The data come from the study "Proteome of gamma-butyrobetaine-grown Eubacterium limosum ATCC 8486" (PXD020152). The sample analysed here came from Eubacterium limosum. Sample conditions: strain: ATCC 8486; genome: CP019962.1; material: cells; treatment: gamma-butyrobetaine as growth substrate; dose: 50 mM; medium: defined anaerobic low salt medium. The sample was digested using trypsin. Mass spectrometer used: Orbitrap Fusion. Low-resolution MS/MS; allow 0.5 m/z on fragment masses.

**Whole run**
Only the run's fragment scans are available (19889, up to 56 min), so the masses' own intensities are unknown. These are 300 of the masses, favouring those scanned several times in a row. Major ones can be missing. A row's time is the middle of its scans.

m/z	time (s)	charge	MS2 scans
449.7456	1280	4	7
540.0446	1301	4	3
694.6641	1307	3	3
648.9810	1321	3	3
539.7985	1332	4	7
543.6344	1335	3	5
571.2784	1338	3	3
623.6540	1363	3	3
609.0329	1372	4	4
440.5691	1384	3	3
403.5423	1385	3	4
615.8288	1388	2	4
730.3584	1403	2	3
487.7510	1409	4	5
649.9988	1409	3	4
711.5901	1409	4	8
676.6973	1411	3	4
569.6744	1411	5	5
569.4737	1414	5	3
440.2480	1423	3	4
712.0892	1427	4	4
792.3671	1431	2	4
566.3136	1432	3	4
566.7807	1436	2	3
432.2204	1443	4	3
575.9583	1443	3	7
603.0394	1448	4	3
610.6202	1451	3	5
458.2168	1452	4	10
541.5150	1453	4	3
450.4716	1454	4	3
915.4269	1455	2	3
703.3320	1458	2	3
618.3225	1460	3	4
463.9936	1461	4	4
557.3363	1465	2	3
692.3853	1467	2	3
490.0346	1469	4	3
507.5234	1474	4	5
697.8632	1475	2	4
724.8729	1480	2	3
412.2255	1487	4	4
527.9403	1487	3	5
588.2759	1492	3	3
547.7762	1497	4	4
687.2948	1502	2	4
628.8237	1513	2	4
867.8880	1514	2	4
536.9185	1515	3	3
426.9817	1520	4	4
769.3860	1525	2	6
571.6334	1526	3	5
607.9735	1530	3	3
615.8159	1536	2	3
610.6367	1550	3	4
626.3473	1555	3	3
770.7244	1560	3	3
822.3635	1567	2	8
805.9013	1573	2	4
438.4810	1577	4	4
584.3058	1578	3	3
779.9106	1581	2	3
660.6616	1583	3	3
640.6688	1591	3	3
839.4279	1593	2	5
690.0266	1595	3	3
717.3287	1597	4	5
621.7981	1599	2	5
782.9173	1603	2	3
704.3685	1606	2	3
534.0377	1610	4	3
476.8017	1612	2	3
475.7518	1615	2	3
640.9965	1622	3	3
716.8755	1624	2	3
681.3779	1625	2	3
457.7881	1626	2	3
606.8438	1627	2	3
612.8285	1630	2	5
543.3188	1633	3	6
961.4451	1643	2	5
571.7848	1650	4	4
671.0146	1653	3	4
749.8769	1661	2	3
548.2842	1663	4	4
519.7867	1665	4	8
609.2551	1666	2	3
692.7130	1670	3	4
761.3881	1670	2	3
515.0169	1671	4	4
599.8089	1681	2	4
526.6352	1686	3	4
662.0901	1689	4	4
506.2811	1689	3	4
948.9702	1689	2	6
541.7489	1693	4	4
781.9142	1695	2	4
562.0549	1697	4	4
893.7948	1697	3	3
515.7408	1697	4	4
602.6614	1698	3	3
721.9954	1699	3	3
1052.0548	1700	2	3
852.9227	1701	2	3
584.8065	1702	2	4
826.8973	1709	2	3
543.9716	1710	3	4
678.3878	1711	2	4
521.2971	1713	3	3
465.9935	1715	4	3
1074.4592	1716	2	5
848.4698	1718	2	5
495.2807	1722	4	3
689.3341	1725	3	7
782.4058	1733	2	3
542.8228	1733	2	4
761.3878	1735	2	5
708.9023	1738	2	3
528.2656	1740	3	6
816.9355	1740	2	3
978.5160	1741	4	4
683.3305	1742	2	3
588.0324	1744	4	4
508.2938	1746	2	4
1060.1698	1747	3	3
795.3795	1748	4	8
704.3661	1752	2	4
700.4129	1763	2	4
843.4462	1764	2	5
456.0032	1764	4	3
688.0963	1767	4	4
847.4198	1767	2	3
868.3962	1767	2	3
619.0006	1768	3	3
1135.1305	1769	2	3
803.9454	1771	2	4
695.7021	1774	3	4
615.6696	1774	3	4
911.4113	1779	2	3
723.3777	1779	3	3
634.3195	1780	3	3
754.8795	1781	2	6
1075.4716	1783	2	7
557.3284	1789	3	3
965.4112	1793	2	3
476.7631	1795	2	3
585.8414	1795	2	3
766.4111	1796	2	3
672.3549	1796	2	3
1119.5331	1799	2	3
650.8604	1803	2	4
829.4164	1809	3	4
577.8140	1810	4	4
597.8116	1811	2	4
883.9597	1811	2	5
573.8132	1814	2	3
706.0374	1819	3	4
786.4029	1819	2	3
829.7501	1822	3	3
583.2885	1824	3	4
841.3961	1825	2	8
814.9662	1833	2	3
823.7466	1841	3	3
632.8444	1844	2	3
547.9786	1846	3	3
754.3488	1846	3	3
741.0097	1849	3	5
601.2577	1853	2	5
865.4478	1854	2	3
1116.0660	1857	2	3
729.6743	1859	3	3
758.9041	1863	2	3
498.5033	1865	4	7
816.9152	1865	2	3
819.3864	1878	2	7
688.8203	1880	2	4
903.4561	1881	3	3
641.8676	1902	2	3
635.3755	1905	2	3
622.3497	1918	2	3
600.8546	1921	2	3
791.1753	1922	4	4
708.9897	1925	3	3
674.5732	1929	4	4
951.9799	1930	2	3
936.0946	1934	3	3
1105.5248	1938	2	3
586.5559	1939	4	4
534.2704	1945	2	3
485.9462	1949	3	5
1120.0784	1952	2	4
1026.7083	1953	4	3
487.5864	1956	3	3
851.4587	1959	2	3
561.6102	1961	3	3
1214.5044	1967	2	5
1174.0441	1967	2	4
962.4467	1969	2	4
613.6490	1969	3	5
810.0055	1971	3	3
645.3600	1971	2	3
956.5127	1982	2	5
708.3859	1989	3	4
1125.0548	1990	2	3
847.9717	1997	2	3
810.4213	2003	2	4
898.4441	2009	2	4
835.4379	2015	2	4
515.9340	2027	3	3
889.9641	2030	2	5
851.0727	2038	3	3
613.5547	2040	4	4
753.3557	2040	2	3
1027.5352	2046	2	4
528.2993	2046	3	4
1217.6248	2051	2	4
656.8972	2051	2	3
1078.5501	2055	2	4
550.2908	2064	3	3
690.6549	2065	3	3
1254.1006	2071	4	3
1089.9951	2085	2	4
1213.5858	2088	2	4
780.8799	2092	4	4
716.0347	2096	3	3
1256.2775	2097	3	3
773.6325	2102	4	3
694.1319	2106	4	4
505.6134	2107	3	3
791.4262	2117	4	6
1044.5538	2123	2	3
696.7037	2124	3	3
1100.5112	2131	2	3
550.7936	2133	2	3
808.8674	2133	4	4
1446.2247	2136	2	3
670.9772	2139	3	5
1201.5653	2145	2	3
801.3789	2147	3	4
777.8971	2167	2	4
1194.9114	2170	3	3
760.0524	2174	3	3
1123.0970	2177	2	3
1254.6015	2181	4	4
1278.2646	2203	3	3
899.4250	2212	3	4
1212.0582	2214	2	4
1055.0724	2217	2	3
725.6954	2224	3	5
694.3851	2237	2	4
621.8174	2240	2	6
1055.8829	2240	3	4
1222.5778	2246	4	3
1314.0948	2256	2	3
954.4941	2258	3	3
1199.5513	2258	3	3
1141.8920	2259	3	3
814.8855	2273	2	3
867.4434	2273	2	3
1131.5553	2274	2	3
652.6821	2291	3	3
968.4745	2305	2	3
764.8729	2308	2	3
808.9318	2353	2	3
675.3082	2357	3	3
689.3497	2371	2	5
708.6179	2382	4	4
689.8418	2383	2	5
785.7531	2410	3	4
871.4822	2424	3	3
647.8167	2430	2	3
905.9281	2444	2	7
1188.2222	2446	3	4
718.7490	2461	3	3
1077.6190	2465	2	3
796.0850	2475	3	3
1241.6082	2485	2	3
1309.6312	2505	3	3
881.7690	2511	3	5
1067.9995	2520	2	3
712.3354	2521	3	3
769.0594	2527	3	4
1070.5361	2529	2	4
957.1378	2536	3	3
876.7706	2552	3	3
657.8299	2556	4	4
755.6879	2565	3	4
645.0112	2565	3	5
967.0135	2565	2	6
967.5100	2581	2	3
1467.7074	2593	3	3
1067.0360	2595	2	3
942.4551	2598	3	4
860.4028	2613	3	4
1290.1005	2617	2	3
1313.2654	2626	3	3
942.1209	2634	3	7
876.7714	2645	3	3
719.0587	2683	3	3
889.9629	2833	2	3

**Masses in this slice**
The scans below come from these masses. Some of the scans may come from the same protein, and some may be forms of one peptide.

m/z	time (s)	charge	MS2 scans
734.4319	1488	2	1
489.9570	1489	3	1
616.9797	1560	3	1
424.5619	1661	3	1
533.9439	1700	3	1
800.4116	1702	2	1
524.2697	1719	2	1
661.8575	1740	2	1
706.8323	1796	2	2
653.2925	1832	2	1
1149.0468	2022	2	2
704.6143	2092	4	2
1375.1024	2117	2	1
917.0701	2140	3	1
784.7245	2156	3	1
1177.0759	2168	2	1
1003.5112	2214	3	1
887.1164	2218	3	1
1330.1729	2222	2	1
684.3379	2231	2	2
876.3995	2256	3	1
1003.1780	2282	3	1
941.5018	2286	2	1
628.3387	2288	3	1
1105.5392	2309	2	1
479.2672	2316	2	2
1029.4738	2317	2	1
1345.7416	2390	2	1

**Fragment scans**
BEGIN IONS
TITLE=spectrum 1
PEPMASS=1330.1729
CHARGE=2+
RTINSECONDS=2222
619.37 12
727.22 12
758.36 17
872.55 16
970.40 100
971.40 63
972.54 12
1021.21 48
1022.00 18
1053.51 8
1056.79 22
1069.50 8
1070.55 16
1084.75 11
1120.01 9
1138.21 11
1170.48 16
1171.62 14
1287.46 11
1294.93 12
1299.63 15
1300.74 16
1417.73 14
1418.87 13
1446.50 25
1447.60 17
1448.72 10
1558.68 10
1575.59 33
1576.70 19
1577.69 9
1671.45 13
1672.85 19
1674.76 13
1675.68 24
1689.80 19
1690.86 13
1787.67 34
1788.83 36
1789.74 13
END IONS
Ions assigned: [(758.36, "y6"), (970.40, "y8"), (1069.50, "y9"), (1170.48, "y10"), (1299.63, "y11"), (1446.50, "y12"), (1575.59, "y13"), (1674.76, "y14"), (1787.67, "y15"), (1021.21, "y18++"), (1138.21, "y20++"), (1294.93, "y23++"), (619.37, "b6"), (872.55, "b9"), (1084.75, "b11"), (1689.80, "b16"), (1558.68, "y13-NH3"), (1056.79, "y19++ or a11"), (971.40, "y8 M+1"), (1171.62, "y10 M+1"), (1447.60, "y12 M+1"), (1576.70, "y13 M+1"), (1690.86, "b16 M+1"), (1788.83, "y15 M+1")]
Candidate: AAELYAPGVLVEFETVPDFTEHPK
Match confidence: firm
Protein: Methanol--corrinoid methyltransferase (B2M23_16850, A0AAC9QWL9)

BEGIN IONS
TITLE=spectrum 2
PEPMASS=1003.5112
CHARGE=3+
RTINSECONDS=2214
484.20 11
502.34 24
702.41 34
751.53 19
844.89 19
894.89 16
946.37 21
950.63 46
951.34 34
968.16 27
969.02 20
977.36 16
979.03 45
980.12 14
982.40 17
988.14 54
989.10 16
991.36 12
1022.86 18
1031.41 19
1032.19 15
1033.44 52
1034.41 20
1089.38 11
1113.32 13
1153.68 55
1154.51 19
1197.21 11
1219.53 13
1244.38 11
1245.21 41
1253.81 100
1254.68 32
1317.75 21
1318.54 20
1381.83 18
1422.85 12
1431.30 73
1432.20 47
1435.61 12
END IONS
Ions assigned: [(502.34, "y4"), (702.41, "y6"), (946.37, "y8"), (1033.44, "y9"), (1219.53, "y10"), (1435.61, "y12"), (950.63, "y28+++"), (751.53, "b17++"), (844.89, "b19++"), (894.89, "b20++"), (988.14, "b21++"), (1031.41, "b22++"), (1089.38, "b23++"), (1153.68, "b24++"), (1197.21, "b25++"), (1253.81, "b26++"), (1317.75, "b27++"), (1381.83, "b28++"), (1431.30, "b29++"), (484.20, "y4-H2O"), (979.03, "b21-H2O++"), (1034.41, "y9 M+1")]
Candidate: SAAGAHLSPIGNIAAAVADTWSN[+0.9840]ESIQQVK selected as M+1
Match confidence: fair
Protein: Methanol--corrinoid methyltransferase (B2M23_16850, A0AAC9QWL9), if the peptide is right

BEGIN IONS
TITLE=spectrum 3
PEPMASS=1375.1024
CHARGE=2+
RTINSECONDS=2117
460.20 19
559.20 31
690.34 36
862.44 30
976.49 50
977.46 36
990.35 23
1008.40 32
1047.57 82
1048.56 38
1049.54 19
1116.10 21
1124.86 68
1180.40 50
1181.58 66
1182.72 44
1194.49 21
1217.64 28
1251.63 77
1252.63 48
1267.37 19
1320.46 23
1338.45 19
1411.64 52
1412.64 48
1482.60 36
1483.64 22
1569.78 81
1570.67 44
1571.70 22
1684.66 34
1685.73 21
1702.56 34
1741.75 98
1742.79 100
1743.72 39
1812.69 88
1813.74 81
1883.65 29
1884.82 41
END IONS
Ions assigned: [(460.20, "y4"), (690.34, "y6"), (862.44, "y8"), (976.49, "y9"), (1047.57, "y10"), (1194.49, "y11"), (1251.63, "y12"), (1411.64, "y13"), (1482.60, "y14"), (1569.78, "y15"), (1684.66, "y16"), (1741.75, "y17"), (1812.69, "y18"), (1883.65, "y19"), (1124.86, "y22++"), (1217.64, "y24++"), (559.20, "b6"), (1008.40, "b10"), (1180.40, "b12"), (1267.37, "b13"), (1338.45, "b14"), (1702.56, "b17"), (990.35, "b10-H2O"), (1320.46, "b14-H2O"), (977.46, "y9 M+1"), (1048.56, "y10 M+1"), (1252.63, "y12 M+1"), (1412.64, "y13 M+1"), (1483.64, "y14 M+1"), (1570.67, "y15 M+1"), (1685.73, "y16 M+1"), (1742.79, "y17 M+1"), (1813.74, "y18 M+1"), (1884.82, "y19 M+1")]
Candidate: LSDAN[+0.9840]GC[+57.0215]FAAGDSAC[+57.0215]GFANTAMVLAEK
Match confidence: fair
Protein: Methanol--corrinoid methyltransferase (B2M23_16850, A0AAC9QWL9), if the peptide is right

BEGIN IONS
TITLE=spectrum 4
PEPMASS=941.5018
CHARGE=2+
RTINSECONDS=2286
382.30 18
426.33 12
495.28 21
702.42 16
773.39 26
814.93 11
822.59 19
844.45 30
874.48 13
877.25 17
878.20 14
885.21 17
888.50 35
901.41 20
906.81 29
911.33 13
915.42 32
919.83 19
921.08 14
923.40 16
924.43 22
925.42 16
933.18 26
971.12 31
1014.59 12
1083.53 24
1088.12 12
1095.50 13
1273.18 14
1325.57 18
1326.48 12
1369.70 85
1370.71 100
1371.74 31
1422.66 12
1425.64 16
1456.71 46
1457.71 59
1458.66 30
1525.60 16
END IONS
Ions assigned: [(702.42, "y6"), (773.39, "y7"), (844.45, "y8"), (1014.59, "y10"), (1369.70, "y13"), (1456.71, "y14"), (885.21, "y18++"), (426.33, "b5"), (1422.66, "b15"), (495.28, "b6-H2O")]
Candidate: LAGALSPEEAVAALEAVDR
Match confidence: good
Protein: Radical SAM protein (B2M23_15350, A0AAC9QVK6)

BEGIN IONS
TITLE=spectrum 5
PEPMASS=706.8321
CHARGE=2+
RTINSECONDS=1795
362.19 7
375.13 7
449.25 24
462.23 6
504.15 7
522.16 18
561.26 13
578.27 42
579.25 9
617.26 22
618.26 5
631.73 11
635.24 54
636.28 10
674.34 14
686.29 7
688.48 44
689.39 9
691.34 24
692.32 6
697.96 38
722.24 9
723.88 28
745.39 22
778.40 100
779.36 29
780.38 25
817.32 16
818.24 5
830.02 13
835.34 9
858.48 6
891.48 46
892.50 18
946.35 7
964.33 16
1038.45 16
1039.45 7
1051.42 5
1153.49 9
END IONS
Ions assigned: [(362.19, "y4"), (449.25, "y5"), (578.27, "y6"), (691.34, "y7"), (778.40, "y8"), (891.48, "y9"), (1038.45, "y10"), (1153.49, "y11"), (375.13, "b4"), (522.16, "b5"), (635.24, "b6"), (722.24, "b7"), (835.34, "b8"), (964.33, "b9"), (1051.42, "b10"), (561.26, "y6-NH3"), (674.34, "y7-NH3"), (504.15, "b5-H2O"), (617.26, "b6-H2O"), (817.32, "b8-H2O"), (946.35, "b9-H2O"), (697.96, "prec-H2O++"), (579.25, "y6 M+1"), (636.28, "b6 M+1"), (692.32, "y7 M+1"), (779.36, "y8 M+1"), (818.24, "b8-H2O M+1"), (892.50, "y9 M+1"), (1039.45, "y10 M+1")]
Candidate: DGSDFLSIESTGGK
Match confidence: firm
Protein: Methanol--corrinoid methyltransferase (B2M23_16850, A0AAC9QWL9)

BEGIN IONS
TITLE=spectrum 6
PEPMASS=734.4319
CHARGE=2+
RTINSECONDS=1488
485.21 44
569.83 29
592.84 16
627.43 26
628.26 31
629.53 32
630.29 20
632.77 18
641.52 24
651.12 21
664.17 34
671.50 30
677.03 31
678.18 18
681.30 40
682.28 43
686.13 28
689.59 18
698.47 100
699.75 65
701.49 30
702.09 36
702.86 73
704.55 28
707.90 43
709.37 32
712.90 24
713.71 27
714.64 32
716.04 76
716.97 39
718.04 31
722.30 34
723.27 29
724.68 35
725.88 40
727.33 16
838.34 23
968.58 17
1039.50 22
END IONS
Ions assigned: [(485.21, "y5"), (968.58, "y9"), (1039.50, "y10"), (569.83, "y11++"), (627.43, "y12++"), (838.34, "b8-NH3")]
Candidate: LTDVANQLKPAVAK
Match confidence: good
Protein: DUF6376 family protein (B2M23_04680, A0AAC9QSG3)

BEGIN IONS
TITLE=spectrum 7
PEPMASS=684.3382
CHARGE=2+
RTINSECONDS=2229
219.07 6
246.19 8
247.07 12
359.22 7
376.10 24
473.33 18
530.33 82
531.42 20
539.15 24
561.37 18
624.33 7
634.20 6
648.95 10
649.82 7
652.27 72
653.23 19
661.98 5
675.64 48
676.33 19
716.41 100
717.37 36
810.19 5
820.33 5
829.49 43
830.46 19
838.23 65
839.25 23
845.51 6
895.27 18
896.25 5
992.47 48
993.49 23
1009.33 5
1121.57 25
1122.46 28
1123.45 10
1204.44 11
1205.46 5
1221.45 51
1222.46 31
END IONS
Ions assigned: [(246.19, "y2"), (359.22, "y3"), (473.33, "y4"), (530.33, "y5"), (716.41, "y6"), (829.49, "y7"), (992.47, "y8"), (1121.57, "y9"), (561.37, "y9++"), (247.07, "b2"), (376.10, "b3"), (539.15, "b4"), (652.27, "b5"), (838.23, "b6"), (895.27, "b7"), (1009.33, "b8"), (1122.46, "b9"), (1221.45, "b10"), (634.20, "b5-H2O"), (820.33, "b6-H2O"), (1204.44, "b10-NH3"), (219.07, "a2"), (624.33, "a5"), (675.64, "prec-H2O++"), (531.42, "y5 M+1"), (653.23, "b5 M+1"), (717.37, "y6 M+1"), (830.46, "y7 M+1"), (839.25, "b6 M+1"), (896.25, "b7 M+1"), (993.49, "y8 M+1"), (1123.45, "b9 M+1"), (1205.46, "b10-NH3 M+1"), (1222.46, "b10 M+1")]
Candidate: DMEYLWGNLVK
Match confidence: firm
Protein: Methanol--corrinoid methyltransferase (B2M23_16850, A0AAC9QWL9)

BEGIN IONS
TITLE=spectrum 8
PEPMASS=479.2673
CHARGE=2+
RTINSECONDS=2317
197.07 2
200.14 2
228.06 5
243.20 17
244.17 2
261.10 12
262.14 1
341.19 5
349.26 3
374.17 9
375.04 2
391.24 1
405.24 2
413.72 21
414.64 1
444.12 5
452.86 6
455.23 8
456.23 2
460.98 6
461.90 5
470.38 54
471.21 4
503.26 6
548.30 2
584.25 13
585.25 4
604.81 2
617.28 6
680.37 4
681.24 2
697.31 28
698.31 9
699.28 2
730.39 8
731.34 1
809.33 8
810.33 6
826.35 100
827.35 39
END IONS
Ions assigned: [(261.10, "y2"), (374.17, "y3"), (503.26, "y4"), (617.28, "y5"), (730.39, "y6"), (228.06, "b2"), (341.19, "b3"), (455.23, "b4"), (584.25, "b5"), (697.31, "b6"), (826.35, "b7"), (680.37, "b6-NH3"), (809.33, "b7-NH3"), (200.14, "a2"), (470.38, "prec-H2O++"), (375.04, "y3 M+1"), (456.23, "b4 M+1"), (585.25, "b5 M+1"), (698.31, "b6 M+1"), (731.34, "y6 M+1"), (827.35, "b7 M+1")]
Candidate: NILNELEL
Match confidence: firm
Protein: PC4/YdbC family ssDNA-binding protein (B2M23_20040, A0AAC9QYF4)

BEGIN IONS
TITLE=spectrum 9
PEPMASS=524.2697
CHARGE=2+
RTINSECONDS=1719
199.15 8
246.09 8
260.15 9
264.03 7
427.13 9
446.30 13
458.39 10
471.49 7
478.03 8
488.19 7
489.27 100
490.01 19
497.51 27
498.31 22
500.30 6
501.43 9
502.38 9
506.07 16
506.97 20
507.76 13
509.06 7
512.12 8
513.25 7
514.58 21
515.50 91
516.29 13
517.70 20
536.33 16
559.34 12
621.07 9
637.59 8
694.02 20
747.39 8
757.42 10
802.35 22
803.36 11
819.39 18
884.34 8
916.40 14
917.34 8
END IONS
Ions assigned: [(260.15, "y2"), (446.30, "y3"), (559.34, "y4"), (802.35, "y6"), (916.40, "y7"), (246.09, "b2"), (489.27, "b4"), (884.34, "b7-NH3"), (515.50, "prec-H2O++"), (803.36, "y6 M+1"), (917.34, "y7 M+1")]
Candidate: MNNELWIK
Match confidence: firm
Protein: FmdE family protein (PTZ04_07910, A0ABT5UMM4)

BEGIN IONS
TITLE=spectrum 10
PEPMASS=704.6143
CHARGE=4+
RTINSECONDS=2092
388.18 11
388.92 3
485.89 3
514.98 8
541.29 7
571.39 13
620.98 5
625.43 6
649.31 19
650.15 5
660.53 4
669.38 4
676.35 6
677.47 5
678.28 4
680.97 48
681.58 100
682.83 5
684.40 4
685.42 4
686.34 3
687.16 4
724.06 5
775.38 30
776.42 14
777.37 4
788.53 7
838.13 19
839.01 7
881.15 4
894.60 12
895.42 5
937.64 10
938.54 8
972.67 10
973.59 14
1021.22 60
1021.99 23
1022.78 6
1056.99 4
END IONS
Ions assigned: [(485.89, "y8++"), (724.06, "y12++"), (788.53, "y13++"), (838.13, "y14++"), (894.60, "y15++"), (972.67, "y17++"), (1021.22, "y18++"), (680.97, "y18+++"), (541.29, "b5"), (775.38, "b7"), (388.18, "b7++"), (514.98, "b10++"), (571.39, "b11++"), (620.98, "b12++"), (776.42, "b7 M+1")]
Candidate: RAAELYAPGVLVEFETVPDFTEHPK
Match confidence: good
Protein: Methanol--corrinoid methyltransferase (B2M23_16850, A0AAC9QWL9)

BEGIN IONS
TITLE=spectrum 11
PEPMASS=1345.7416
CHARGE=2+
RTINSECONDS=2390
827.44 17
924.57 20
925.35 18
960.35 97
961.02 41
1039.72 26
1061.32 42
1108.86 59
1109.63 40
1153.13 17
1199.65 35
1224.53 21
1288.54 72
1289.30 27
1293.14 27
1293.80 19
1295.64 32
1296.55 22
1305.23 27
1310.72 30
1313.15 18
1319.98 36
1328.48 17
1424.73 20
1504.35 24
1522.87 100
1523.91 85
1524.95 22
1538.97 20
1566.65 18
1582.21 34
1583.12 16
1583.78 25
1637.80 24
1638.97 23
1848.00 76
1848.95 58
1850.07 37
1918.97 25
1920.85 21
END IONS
Ions assigned: [(1224.53, "y10"), (1295.64, "y11"), (1522.87, "y13"), (1637.80, "y14"), (1848.00, "y16"), (924.57, "y16++"), (1918.97, "y17"), (960.35, "y17++"), (1061.32, "y19++"), (1288.54, "y23++"), (1296.55, "y11 M+1"), (1523.91, "y13 M+1"), (1638.97, "y14 M+1"), (1848.95, "y16 M+1")]
Candidate: DLLVESDAPLDVQAWVLRPDVVIK
Match confidence: tentative
Alternatives: DLLVESDAPLDVQAWVLRPDVVLK (tentative)
Mass alone cannot separate the I and L versions.
Protein: Methanol--corrinoid methyltransferase (B2M23_16850, A0AAC9QWL9)

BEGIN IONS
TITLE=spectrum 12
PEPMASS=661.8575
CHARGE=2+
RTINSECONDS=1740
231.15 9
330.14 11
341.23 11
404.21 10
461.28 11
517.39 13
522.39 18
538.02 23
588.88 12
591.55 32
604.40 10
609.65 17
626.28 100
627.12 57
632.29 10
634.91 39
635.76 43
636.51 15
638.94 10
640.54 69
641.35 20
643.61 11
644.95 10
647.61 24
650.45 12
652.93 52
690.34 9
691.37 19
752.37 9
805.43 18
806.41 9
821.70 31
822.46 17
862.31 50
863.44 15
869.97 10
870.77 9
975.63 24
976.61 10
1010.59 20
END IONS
Ions assigned: [(404.21, "y4"), (517.39, "y5"), (604.40, "y6"), (691.37, "y7"), (805.43, "y8"), (862.31, "y9"), (975.63, "y10"), (538.02, "y11++"), (461.28, "b4"), (632.29, "b6"), (231.15, "b2-H2O"), (330.14, "b3-H2O"), (652.93, "prec-H2O++"), (863.44, "y9 M+1"), (976.61, "y10 M+1")]
Candidate: FTVLGNSSLTGAR
Match confidence: firm
Protein: Ferredoxin (B2M23_16880, A0AAC9QXP8)

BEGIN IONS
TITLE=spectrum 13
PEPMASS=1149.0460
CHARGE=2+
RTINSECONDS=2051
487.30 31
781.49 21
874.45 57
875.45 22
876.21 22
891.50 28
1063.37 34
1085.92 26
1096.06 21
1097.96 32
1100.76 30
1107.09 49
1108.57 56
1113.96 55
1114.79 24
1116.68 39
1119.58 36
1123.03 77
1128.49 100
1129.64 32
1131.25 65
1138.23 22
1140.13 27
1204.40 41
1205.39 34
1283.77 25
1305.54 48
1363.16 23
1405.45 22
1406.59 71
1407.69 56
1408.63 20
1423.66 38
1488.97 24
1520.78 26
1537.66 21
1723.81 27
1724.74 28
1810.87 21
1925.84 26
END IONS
Ions assigned: none made
Candidate: unidentified

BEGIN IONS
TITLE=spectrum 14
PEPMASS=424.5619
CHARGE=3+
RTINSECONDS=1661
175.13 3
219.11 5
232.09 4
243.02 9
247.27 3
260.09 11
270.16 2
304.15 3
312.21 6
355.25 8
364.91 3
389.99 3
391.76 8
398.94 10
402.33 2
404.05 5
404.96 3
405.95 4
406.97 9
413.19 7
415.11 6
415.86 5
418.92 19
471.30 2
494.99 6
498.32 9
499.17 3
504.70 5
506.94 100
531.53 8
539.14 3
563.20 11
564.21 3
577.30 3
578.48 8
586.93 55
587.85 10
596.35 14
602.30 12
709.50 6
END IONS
Ions assigned: [(175.13, "y1"), (312.21, "y2"), (596.35, "y5"), (709.50, "y6"), (355.25, "y6++"), (506.94, "y9++"), (586.93, "y10++"), (391.76, "y10+++"), (260.09, "b2"), (563.20, "b5"), (232.09, "a2"), (418.92, "prec-H2O+++"), (564.21, "b5 M+1")]
Candidate: VC[+57.0215]GFVIGNLHR
Match confidence: firm
Protein: Radical SAM protein (B2M23_15350, A0AAC9QVK6)

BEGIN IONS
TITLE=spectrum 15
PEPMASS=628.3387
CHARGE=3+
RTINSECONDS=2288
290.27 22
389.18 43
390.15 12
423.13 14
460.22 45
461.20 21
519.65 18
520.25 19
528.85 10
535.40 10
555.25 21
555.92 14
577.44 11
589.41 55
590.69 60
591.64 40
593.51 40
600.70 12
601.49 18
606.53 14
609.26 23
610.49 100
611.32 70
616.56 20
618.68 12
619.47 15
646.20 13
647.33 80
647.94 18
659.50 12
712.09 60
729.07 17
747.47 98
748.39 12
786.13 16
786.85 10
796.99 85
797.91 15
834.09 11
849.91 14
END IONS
Ions assigned: [(290.27, "y2"), (389.18, "y3"), (460.22, "y4"), (589.41, "y5"), (729.07, "y14++"), (610.49, "b7"), (590.69, "b13++"), (647.33, "b14++"), (712.09, "b15++"), (747.47, "b16++"), (796.99, "b17++"), (390.15, "y3 M+1")]
Candidate: LAGALSPEEAVAALEAVDR selected as M+1
Match confidence: good
Protein: Radical SAM protein (B2M23_15350, A0AAC9QVK6)

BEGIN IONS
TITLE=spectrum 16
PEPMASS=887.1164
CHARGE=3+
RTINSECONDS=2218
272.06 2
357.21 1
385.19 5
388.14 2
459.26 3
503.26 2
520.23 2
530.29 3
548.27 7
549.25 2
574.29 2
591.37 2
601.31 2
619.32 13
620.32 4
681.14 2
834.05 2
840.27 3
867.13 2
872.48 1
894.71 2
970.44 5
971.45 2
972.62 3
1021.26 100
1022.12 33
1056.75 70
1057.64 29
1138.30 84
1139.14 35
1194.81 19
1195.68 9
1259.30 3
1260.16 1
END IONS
Same neutral mass as scan 1, in a different charge state and at about the same time. Shared peaks include scan 1's b6, b9, y8, y18++ and y20++.
Ions assigned: [(970.44, "y8"), (972.62, "y17++"), (1021.26, "y18++"), (1056.75, "y19++"), (1138.30, "y20++"), (1194.81, "y21++"), (1259.30, "y22++"), (385.19, "b4"), (548.27, "b5"), (619.32, "b6"), (872.48, "b9"), (530.29, "b5-H2O"), (549.25, "b5 M+1"), (620.32, "b6 M+1"), (971.45, "y8 M+1")]
Candidate: AAELYAPGVLVEFETVPDFTEHPK
Match confidence: good
Protein: Methanol--corrinoid methyltransferase (B2M23_16850, A0AAC9QWL9)

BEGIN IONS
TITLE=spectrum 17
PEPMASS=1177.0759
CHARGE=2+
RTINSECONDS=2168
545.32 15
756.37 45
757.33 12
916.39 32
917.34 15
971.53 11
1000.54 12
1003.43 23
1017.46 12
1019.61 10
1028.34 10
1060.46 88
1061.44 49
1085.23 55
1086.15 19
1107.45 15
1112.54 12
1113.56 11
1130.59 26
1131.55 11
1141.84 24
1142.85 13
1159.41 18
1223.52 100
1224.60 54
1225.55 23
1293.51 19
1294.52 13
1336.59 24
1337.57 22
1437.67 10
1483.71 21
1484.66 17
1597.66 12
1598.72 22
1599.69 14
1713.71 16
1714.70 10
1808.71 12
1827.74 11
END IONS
Ions assigned: [(545.32, "y5"), (756.37, "y7"), (916.39, "y8"), (1003.43, "y9"), (1060.46, "y10"), (1223.52, "y11"), (1336.59, "y12"), (1483.71, "y13"), (1598.72, "y14"), (1713.71, "y15"), (971.53, "y17++"), (1028.34, "y18++"), (1085.23, "y19++"), (1017.46, "b9"), (1130.59, "b10"), (1293.51, "b11"), (1437.67, "b13"), (1597.66, "b14"), (1808.71, "b16"), (1019.61, "y18-H2O++"), (1000.54, "b9-NH3"), (1112.54, "b10-H2O"), (757.33, "y7 M+1"), (917.34, "y8 M+1"), (1061.44, "y10 M+1"), (1131.55, "b10 M+1"), (1224.60, "y11 M+1"), (1294.52, "b11 M+1"), (1337.57, "y12 M+1"), (1484.66, "y13 M+1"), (1599.69, "y14 M+1"), (1714.70, "y15 M+1")]
Candidate: LAINN[+0.9840]LDDFIYGSC[+57.0215]PNPVTTK
Match confidence: fair
Alternatives: LAIN[+0.9840]NLDDFIYGSC[+57.0215]PNPVTTK (speculative)
The doubt is over which residue is modified.
Protein: Methanol--corrinoid methyltransferase (B2M23_16850, A0AAC9QWL9)

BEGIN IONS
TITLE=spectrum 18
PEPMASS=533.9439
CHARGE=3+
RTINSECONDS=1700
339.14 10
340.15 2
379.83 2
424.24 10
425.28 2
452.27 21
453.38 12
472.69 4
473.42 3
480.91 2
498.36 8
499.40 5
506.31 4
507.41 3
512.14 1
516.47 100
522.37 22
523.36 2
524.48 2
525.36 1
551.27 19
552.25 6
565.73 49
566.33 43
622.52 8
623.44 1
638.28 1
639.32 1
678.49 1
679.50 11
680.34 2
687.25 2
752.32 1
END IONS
Ions assigned: [(472.69, "y7++"), (516.47, "y8++"), (565.73, "y9++"), (622.52, "y10++"), (679.50, "y11++"), (339.14, "b3-H2O"), (452.27, "b4-H2O"), (551.27, "b5-H2O")]
Candidate: ELNLVSWNDREPK
Match confidence: firm
Protein: PC4/YdbC family ssDNA-binding protein (B2M23_20040, A0AAC9QYF4)

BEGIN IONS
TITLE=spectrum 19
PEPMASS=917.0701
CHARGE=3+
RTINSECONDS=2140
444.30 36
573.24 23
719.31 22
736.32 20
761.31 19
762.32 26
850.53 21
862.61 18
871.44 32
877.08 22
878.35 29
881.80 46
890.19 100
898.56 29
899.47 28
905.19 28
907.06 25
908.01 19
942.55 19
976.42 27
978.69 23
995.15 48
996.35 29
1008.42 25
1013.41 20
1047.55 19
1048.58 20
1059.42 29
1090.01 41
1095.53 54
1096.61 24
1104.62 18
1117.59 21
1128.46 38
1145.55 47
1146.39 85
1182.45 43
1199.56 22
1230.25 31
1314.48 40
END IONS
Ions assigned: [(761.31, "y7"), (862.61, "y8"), (976.42, "y9"), (1047.55, "y10"), (871.44, "y17++"), (907.06, "y18++"), (942.55, "y19++"), (1182.45, "y23++"), (719.31, "b7"), (1008.42, "b10"), (995.15, "b20++"), (1145.55, "b23++"), (878.35, "b18-H2O++")]
Candidate: LSDAN[+0.9840]GC[+57.0215]FAAGDSAC[+57.0215]GFANTAMVLAEK
Match confidence: fair
Protein: Methanol--corrinoid methyltransferase (B2M23_16850, A0AAC9QWL9), if the peptide is right

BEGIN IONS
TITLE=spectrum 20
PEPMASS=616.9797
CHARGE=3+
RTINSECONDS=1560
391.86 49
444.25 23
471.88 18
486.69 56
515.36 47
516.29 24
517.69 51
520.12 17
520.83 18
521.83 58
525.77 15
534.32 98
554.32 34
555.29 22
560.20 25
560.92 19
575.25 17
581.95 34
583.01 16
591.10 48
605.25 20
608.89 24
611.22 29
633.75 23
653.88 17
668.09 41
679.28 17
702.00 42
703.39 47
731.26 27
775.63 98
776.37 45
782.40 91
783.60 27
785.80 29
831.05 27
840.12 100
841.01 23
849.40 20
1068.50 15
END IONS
Ions assigned: [(444.25, "y4"), (515.36, "y5"), (782.40, "y8"), (391.86, "y8++"), (471.88, "y9++"), (605.25, "y11++"), (633.75, "y12++"), (702.00, "y13++"), (775.63, "y14++"), (517.69, "y14+++"), (840.12, "y15++"), (534.32, "b9++"), (668.09, "b12++"), (703.39, "b13++"), (831.05, "y15-H2O++"), (783.60, "y8 M+1")]
Candidate: AVEFHGHEC[+57.0215]PGLAIGVR
Match confidence: firm
Protein: FmdE family protein (PTZ04_07910, A0ABT5UMM4)

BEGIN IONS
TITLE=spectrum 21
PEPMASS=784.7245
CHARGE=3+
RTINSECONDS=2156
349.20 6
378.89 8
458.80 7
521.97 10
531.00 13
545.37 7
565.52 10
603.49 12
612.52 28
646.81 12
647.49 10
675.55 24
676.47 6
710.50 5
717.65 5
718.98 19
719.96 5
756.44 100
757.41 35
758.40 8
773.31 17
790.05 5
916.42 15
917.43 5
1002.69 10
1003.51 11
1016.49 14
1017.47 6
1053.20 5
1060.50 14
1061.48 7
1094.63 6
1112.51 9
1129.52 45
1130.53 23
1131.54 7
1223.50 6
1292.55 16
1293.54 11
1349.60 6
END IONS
Ions assigned: [(349.20, "y3"), (545.37, "y5"), (756.44, "y7"), (378.89, "y7++"), (916.42, "y8"), (458.80, "y8++"), (1003.51, "y9"), (1060.50, "y10"), (531.00, "y10++"), (1223.50, "y11"), (612.52, "y11++"), (1016.49, "b9"), (1129.52, "b10"), (565.52, "b10++"), (1292.55, "b11"), (646.81, "b11++"), (1349.60, "b12"), (675.55, "b12++"), (718.98, "b13++"), (1002.69, "b18++"), (1053.20, "b19++"), (521.97, "y10-H2O++"), (603.49, "y11-H2O++"), (1112.51, "b10-NH3"), (790.05, "b14-H2O++"), (1094.63, "b20-H2O++"), (757.41, "y7 M+1"), (917.43, "y8 M+1"), (1017.47, "b9 M+1"), (1061.48, "y10 M+1"), (1130.53, "b10 M+1"), (1293.54, "b11 M+1")]
Candidate: LAINNLDDFIYGSC[+57.0215]PNPVTTK
Match confidence: good
Protein: Methanol--corrinoid methyltransferase (B2M23_16850, A0AAC9QWL9)

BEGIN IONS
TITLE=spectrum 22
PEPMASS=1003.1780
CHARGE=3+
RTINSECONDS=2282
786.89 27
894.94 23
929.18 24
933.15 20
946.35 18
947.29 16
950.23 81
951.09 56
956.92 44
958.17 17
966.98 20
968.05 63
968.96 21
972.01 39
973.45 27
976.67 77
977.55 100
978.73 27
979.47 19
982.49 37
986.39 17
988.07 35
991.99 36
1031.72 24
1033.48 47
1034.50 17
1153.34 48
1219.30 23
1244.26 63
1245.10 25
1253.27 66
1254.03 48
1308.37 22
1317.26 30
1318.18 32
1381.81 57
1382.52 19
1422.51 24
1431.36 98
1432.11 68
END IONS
Ions assigned: [(946.35, "y8"), (1033.48, "y9"), (966.98, "y18++"), (786.89, "b18++"), (894.94, "b20++"), (988.07, "b21++"), (1031.72, "b22++"), (1153.34, "b24++"), (1253.27, "b26++"), (1317.26, "b27++"), (1381.81, "b28++"), (1431.36, "b29++"), (1308.37, "b27-H2O++"), (1034.50, "y9 M+1")]
Candidate: SAAGAHLSPIGNIAAAVADTWSNESIQQ[+0.9840]VK
Match confidence: speculative
Alternatives: SAAGAHLSPIGNIAAAVADTWSN[+0.9840]ESIQQVK (speculative); SAAGAHLSPIGNIAAAVADTWSNESIQ[+0.9840]QVK (speculative)
The doubt is over which residue is modified.
Protein: Methanol--corrinoid methyltransferase (B2M23_16850, A0AAC9QWL9)

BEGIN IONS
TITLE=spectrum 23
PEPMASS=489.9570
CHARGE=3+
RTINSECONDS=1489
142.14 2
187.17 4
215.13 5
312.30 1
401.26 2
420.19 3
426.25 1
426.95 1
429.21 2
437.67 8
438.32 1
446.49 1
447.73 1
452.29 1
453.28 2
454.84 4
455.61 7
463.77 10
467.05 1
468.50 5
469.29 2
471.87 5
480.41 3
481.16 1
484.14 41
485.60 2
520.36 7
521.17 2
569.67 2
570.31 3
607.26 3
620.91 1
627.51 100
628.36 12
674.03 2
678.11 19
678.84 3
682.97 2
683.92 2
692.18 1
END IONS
Ions assigned: [(520.36, "y10++"), (627.51, "y12++"), (678.11, "y13++"), (215.13, "b2"), (429.21, "b4"), (187.17, "a2"), (484.14, "prec-H2O+++")]
Candidate: LTDVANQLKPAVAK
Match confidence: good
Protein: DUF6376 family protein (B2M23_04680, A0AAC9QSG3)

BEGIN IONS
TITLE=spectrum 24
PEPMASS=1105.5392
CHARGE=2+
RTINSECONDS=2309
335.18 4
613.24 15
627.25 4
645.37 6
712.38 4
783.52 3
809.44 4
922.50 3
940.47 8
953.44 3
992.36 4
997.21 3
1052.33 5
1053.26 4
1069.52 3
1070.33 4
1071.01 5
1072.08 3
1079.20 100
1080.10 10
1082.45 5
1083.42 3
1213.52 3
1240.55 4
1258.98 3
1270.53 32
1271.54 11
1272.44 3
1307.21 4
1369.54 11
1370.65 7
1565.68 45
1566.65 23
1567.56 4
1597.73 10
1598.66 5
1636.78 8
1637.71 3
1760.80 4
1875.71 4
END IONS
Ions assigned: [(335.18, "y2"), (613.24, "y4"), (712.38, "y5"), (953.44, "y7"), (1082.45, "y8"), (1213.52, "y9"), (1270.53, "y10"), (1369.54, "y11"), (1565.68, "y13"), (783.52, "y13++"), (1636.78, "y14"), (992.36, "y17++"), (645.37, "b6"), (940.47, "b9"), (1597.73, "b15"), (1760.80, "b16"), (627.25, "b6-H2O"), (922.50, "b9-H2O"), (1240.55, "b12-NH3"), (1083.42, "y8 M+1"), (1271.54, "y10 M+1"), (1370.65, "y11 M+1"), (1566.65, "y13 M+1"), (1598.66, "b15 M+1"), (1637.71, "y14 M+1")]
Candidate: LLSEMAPVVGMEQLVYDC[+57.0215]R
Match confidence: firm
Protein: Methanol--corrinoid methyltransferase (B2M23_16850, A0AAC9QWL9)

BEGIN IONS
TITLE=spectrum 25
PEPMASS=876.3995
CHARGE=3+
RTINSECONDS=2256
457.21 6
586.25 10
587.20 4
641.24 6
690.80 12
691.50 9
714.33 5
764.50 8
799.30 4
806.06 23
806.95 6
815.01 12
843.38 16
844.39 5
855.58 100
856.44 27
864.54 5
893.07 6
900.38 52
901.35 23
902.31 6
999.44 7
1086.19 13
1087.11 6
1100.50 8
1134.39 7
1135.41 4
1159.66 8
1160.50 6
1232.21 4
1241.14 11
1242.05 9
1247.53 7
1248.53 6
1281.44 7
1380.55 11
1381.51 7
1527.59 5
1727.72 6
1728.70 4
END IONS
Ions assigned: [(457.21, "y3"), (586.25, "y4"), (714.33, "y5"), (843.38, "y6"), (900.38, "y7"), (999.44, "y8"), (1100.50, "y9"), (1247.53, "y10"), (1134.39, "b10"), (1281.44, "b11"), (641.24, "b11++"), (1380.55, "b12"), (690.80, "b12++"), (1527.59, "b13"), (764.50, "b13++"), (815.01, "b14++"), (1727.72, "b15"), (864.54, "b15++"), (893.07, "b16++"), (1086.19, "b19++"), (1159.66, "b20++"), (1241.14, "b21++"), (806.06, "b14-H2O++"), (855.58, "b15-H2O++"), (1232.21, "b21-H2O++"), (587.20, "y4 M+1"), (844.39, "y6 M+1"), (901.35, "y7 M+1"), (1135.41, "b10 M+1"), (1248.53, "y10 M+1"), (1381.51, "b12 M+1"), (1728.70, "b15 M+1")]
Candidate: TLVC[+57.0215]QDC[+57.0215]GAEFVFTVGEQEFYK
Match confidence: good
Protein: Cytochrome C551 (B2M23_17685, A0AAC9QWZ1)

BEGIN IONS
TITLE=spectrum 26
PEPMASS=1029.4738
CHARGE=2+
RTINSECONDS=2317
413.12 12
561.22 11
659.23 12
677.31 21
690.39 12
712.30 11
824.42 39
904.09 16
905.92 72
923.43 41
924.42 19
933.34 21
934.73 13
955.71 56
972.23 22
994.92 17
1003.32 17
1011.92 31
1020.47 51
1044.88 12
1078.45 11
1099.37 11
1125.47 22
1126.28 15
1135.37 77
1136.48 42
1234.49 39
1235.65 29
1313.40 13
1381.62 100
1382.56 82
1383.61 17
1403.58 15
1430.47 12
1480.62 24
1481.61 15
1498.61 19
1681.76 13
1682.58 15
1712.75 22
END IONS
Ions assigned: [(561.22, "y5"), (690.39, "y6"), (933.34, "y8"), (1135.37, "y10"), (1234.49, "y11"), (1381.62, "y12"), (1480.62, "y13"), (677.31, "b6"), (824.42, "b7"), (923.43, "b8"), (1125.47, "b10"), (1681.76, "b15"), (1003.32, "y9-NH3"), (413.12, "b4-H2O"), (659.23, "b6-H2O"), (924.42, "b8 M+1"), (1126.28, "b10 M+1"), (1136.48, "y10 M+1"), (1235.65, "y11 M+1"), (1382.56, "y12 M+1"), (1481.61, "y13 M+1"), (1682.58, "b15 M+1")]
Candidate: ADEDFVFVDSGWEALTEK
Match confidence: firm
Protein: Anaerobic sulfite reductase subunit A (B2M23_16110, A0AAC9W4B2)

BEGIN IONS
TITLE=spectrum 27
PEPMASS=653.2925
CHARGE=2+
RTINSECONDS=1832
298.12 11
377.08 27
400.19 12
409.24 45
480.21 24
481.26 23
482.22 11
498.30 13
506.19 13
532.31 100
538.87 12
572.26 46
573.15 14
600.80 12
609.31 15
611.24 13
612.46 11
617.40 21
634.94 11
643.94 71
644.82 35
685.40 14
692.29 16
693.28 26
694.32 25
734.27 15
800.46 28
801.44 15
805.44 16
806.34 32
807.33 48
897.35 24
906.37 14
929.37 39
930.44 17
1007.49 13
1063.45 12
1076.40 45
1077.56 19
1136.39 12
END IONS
Ions assigned: [(409.24, "y3"), (572.26, "y4"), (685.40, "y5"), (800.46, "y6"), (929.37, "y7"), (1076.40, "y8"), (538.87, "y8++"), (377.08, "b3"), (506.19, "b4"), (734.27, "b6"), (897.35, "b7"), (643.94, "prec-H2O++"), (573.15, "y4 M+1"), (801.44, "y6 M+1"), (930.44, "y7 M+1"), (1077.56, "y8 M+1")]
Candidate: NDFEDLYYAR
Match confidence: firm
Protein: Anaerobic sulfite reductase subunit A (B2M23_16110, A0AAC9W4B2)

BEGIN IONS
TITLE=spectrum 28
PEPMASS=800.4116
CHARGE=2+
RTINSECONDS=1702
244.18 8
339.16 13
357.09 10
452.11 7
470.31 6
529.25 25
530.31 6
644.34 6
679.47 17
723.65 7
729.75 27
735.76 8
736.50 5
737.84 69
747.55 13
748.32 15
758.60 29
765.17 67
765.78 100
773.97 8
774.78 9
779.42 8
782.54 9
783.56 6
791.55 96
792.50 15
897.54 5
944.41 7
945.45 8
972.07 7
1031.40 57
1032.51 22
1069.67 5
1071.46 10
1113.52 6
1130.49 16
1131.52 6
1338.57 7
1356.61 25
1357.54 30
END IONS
Ions assigned: [(244.18, "y2"), (529.25, "y4"), (644.34, "y5"), (944.41, "y7"), (1031.40, "y8"), (1130.49, "y9"), (1357.54, "y11"), (679.47, "y11++"), (735.76, "y12++"), (357.09, "b3"), (470.31, "b4"), (1071.46, "b9"), (1356.61, "b11"), (1113.52, "y9-NH3"), (339.16, "b3-H2O"), (452.11, "b4-H2O"), (1338.57, "b11-H2O"), (791.55, "prec-H2O++"), (530.31, "y4 M+1"), (1032.51, "y8 M+1"), (1131.52, "y9 M+1")]
Candidate: ELNLVSWNDREPK
Match confidence: firm
Protein: PC4/YdbC family ssDNA-binding protein (B2M23_20040, A0AAC9QYF4)

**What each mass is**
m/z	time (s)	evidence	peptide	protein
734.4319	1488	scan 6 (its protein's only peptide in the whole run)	LTDVANQLKPAVAK	DUF6376 family protein (A0AAC9QSG3) (rests on one peptide)
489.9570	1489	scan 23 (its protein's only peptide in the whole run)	LTDVANQLKPAVAK	DUF6376 family protein (A0AAC9QSG3) (rests on one peptide)
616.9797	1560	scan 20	AVEFHGHEC[+57.0215]PGLAIGVR	FmdE family protein (A0ABT5UMM4)
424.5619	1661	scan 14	VC[+57.0215]GFVIGNLHR	Radical SAM protein (A0AAC9QVK6)
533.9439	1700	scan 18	ELNLVSWNDREPK	PC4/YdbC family ssDNA-binding protein (A0AAC9QYF4)
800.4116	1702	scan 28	ELNLVSWNDREPK	PC4/YdbC family ssDNA-binding protein (A0AAC9QYF4)
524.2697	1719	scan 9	MNNELWIK	FmdE family protein (A0ABT5UMM4)
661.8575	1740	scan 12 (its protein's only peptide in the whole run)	FTVLGNSSLTGAR	Ferredoxin (A0AAC9QXP8) (rests on one peptide)
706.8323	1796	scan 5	DGSDFLSIESTGGK	Methanol--corrinoid methyltransferase (A0AAC9QWL9)
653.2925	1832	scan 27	NDFEDLYYAR	Anaerobic sulfite reductase subunit A (A0AAC9W4B2)
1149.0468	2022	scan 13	unassigned	-
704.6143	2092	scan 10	RAAELYAPGVLVEFETVPDFTEHPK	Methanol--corrinoid methyltransferase (A0AAC9QWL9)
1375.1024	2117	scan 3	LSDAN[+0.9840]GC[+57.0215]FAAGDSAC[+57.0215]GFANTAMVLAEK (uncertain)	Methanol--corrinoid methyltransferase (A0AAC9QWL9), if the peptide is right
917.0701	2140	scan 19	LSDAN[+0.9840]GC[+57.0215]FAAGDSAC[+57.0215]GFANTAMVLAEK (uncertain)	Methanol--corrinoid methyltransferase (A0AAC9QWL9), if the peptide is right
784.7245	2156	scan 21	LAINNLDDFIYGSC[+57.0215]PNPVTTK	Methanol--corrinoid methyltransferase (A0AAC9QWL9)
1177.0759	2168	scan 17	LAINN[+0.9840]LDDFIYGSC[+57.0215]PNPVTTK (site uncertain)	Methanol--corrinoid methyltransferase (A0AAC9QWL9)
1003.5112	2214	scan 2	SAAGAHLSPIGNIAAAVADTWSN[+0.9840]ESIQQVK selected as M+1 (uncertain)	Methanol--corrinoid methyltransferase (A0AAC9QWL9), if the peptide is right
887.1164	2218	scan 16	AAELYAPGVLVEFETVPDFTEHPK	Methanol--corrinoid methyltransferase (A0AAC9QWL9)
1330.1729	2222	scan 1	AAELYAPGVLVEFETVPDFTEHPK	Methanol--corrinoid methyltransferase (A0AAC9QWL9)
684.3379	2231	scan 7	DMEYLWGNLVK	Methanol--corrinoid methyltransferase (A0AAC9QWL9)
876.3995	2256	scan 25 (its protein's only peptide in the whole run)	TLVC[+57.0215]QDC[+57.0215]GAEFVFTVGEQEFYK	Cytochrome C551 (A0AAC9QWZ1) (rests on one peptide)
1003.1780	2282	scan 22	SAAGAHLSPIGNIAAAVADTWSNESIQQ[+0.9840]VK (site uncertain)	Methanol--corrinoid methyltransferase (A0AAC9QWL9)
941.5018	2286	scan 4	LAGALSPEEAVAALEAVDR	Radical SAM protein (A0AAC9QVK6)
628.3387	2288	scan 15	LAGALSPEEAVAALEAVDR selected as M+1	Radical SAM protein (A0AAC9QVK6)
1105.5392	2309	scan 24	LLSEMAPVVGMEQLVYDC[+57.0215]R	Methanol--corrinoid methyltransferase (A0AAC9QWL9)
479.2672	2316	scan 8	NILNELEL	PC4/YdbC family ssDNA-binding protein (A0AAC9QYF4)
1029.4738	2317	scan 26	ADEDFVFVDSGWEALTEK	Anaerobic sulfite reductase subunit A (A0AAC9W4B2)
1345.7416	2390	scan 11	DLLVESDAPLDVQAWVLRPDVVIK (I or L uncertain)	Methanol--corrinoid methyltransferase (A0AAC9QWL9)

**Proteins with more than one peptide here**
- Scans 1, 5, 7, 10, 11, 16, 17, 21, 22 and 24: 8 peptides of Methanol--corrinoid methyltransferase (B2M23_16850, A0AAC9QWL9). These scans cover residues 8-28, 73-97, 158-171, 197-207, 289-337 and 353-376 of its 460 residues. Scans 2, 3 and 19 may belong here too.
- Scans 4, 14 and 15: 2 peptides of Radical SAM protein (B2M23_15350, A0AAC9QVK6). These scans cover residues 36-54 and 243-253 of its 313 residues.
- Scans 8, 18 and 28: 2 peptides of PC4/YdbC family ssDNA-binding protein (B2M23_20040, A0AAC9QYF4). These scans cover residues 24-36 and 65-72 of its 72 residues.
- Scans 9 and 20: 2 peptides of FmdE family protein (PTZ04_07910, A0ABT5UMM4). These scans cover residues 1-25 of its 175 residues.
- Scans 26 and 27: 2 peptides of Anaerobic sulfite reductase subunit A (B2M23_16110, A0AAC9W4B2). These scans cover residues 113-122 and 160-177 of its 341 residues.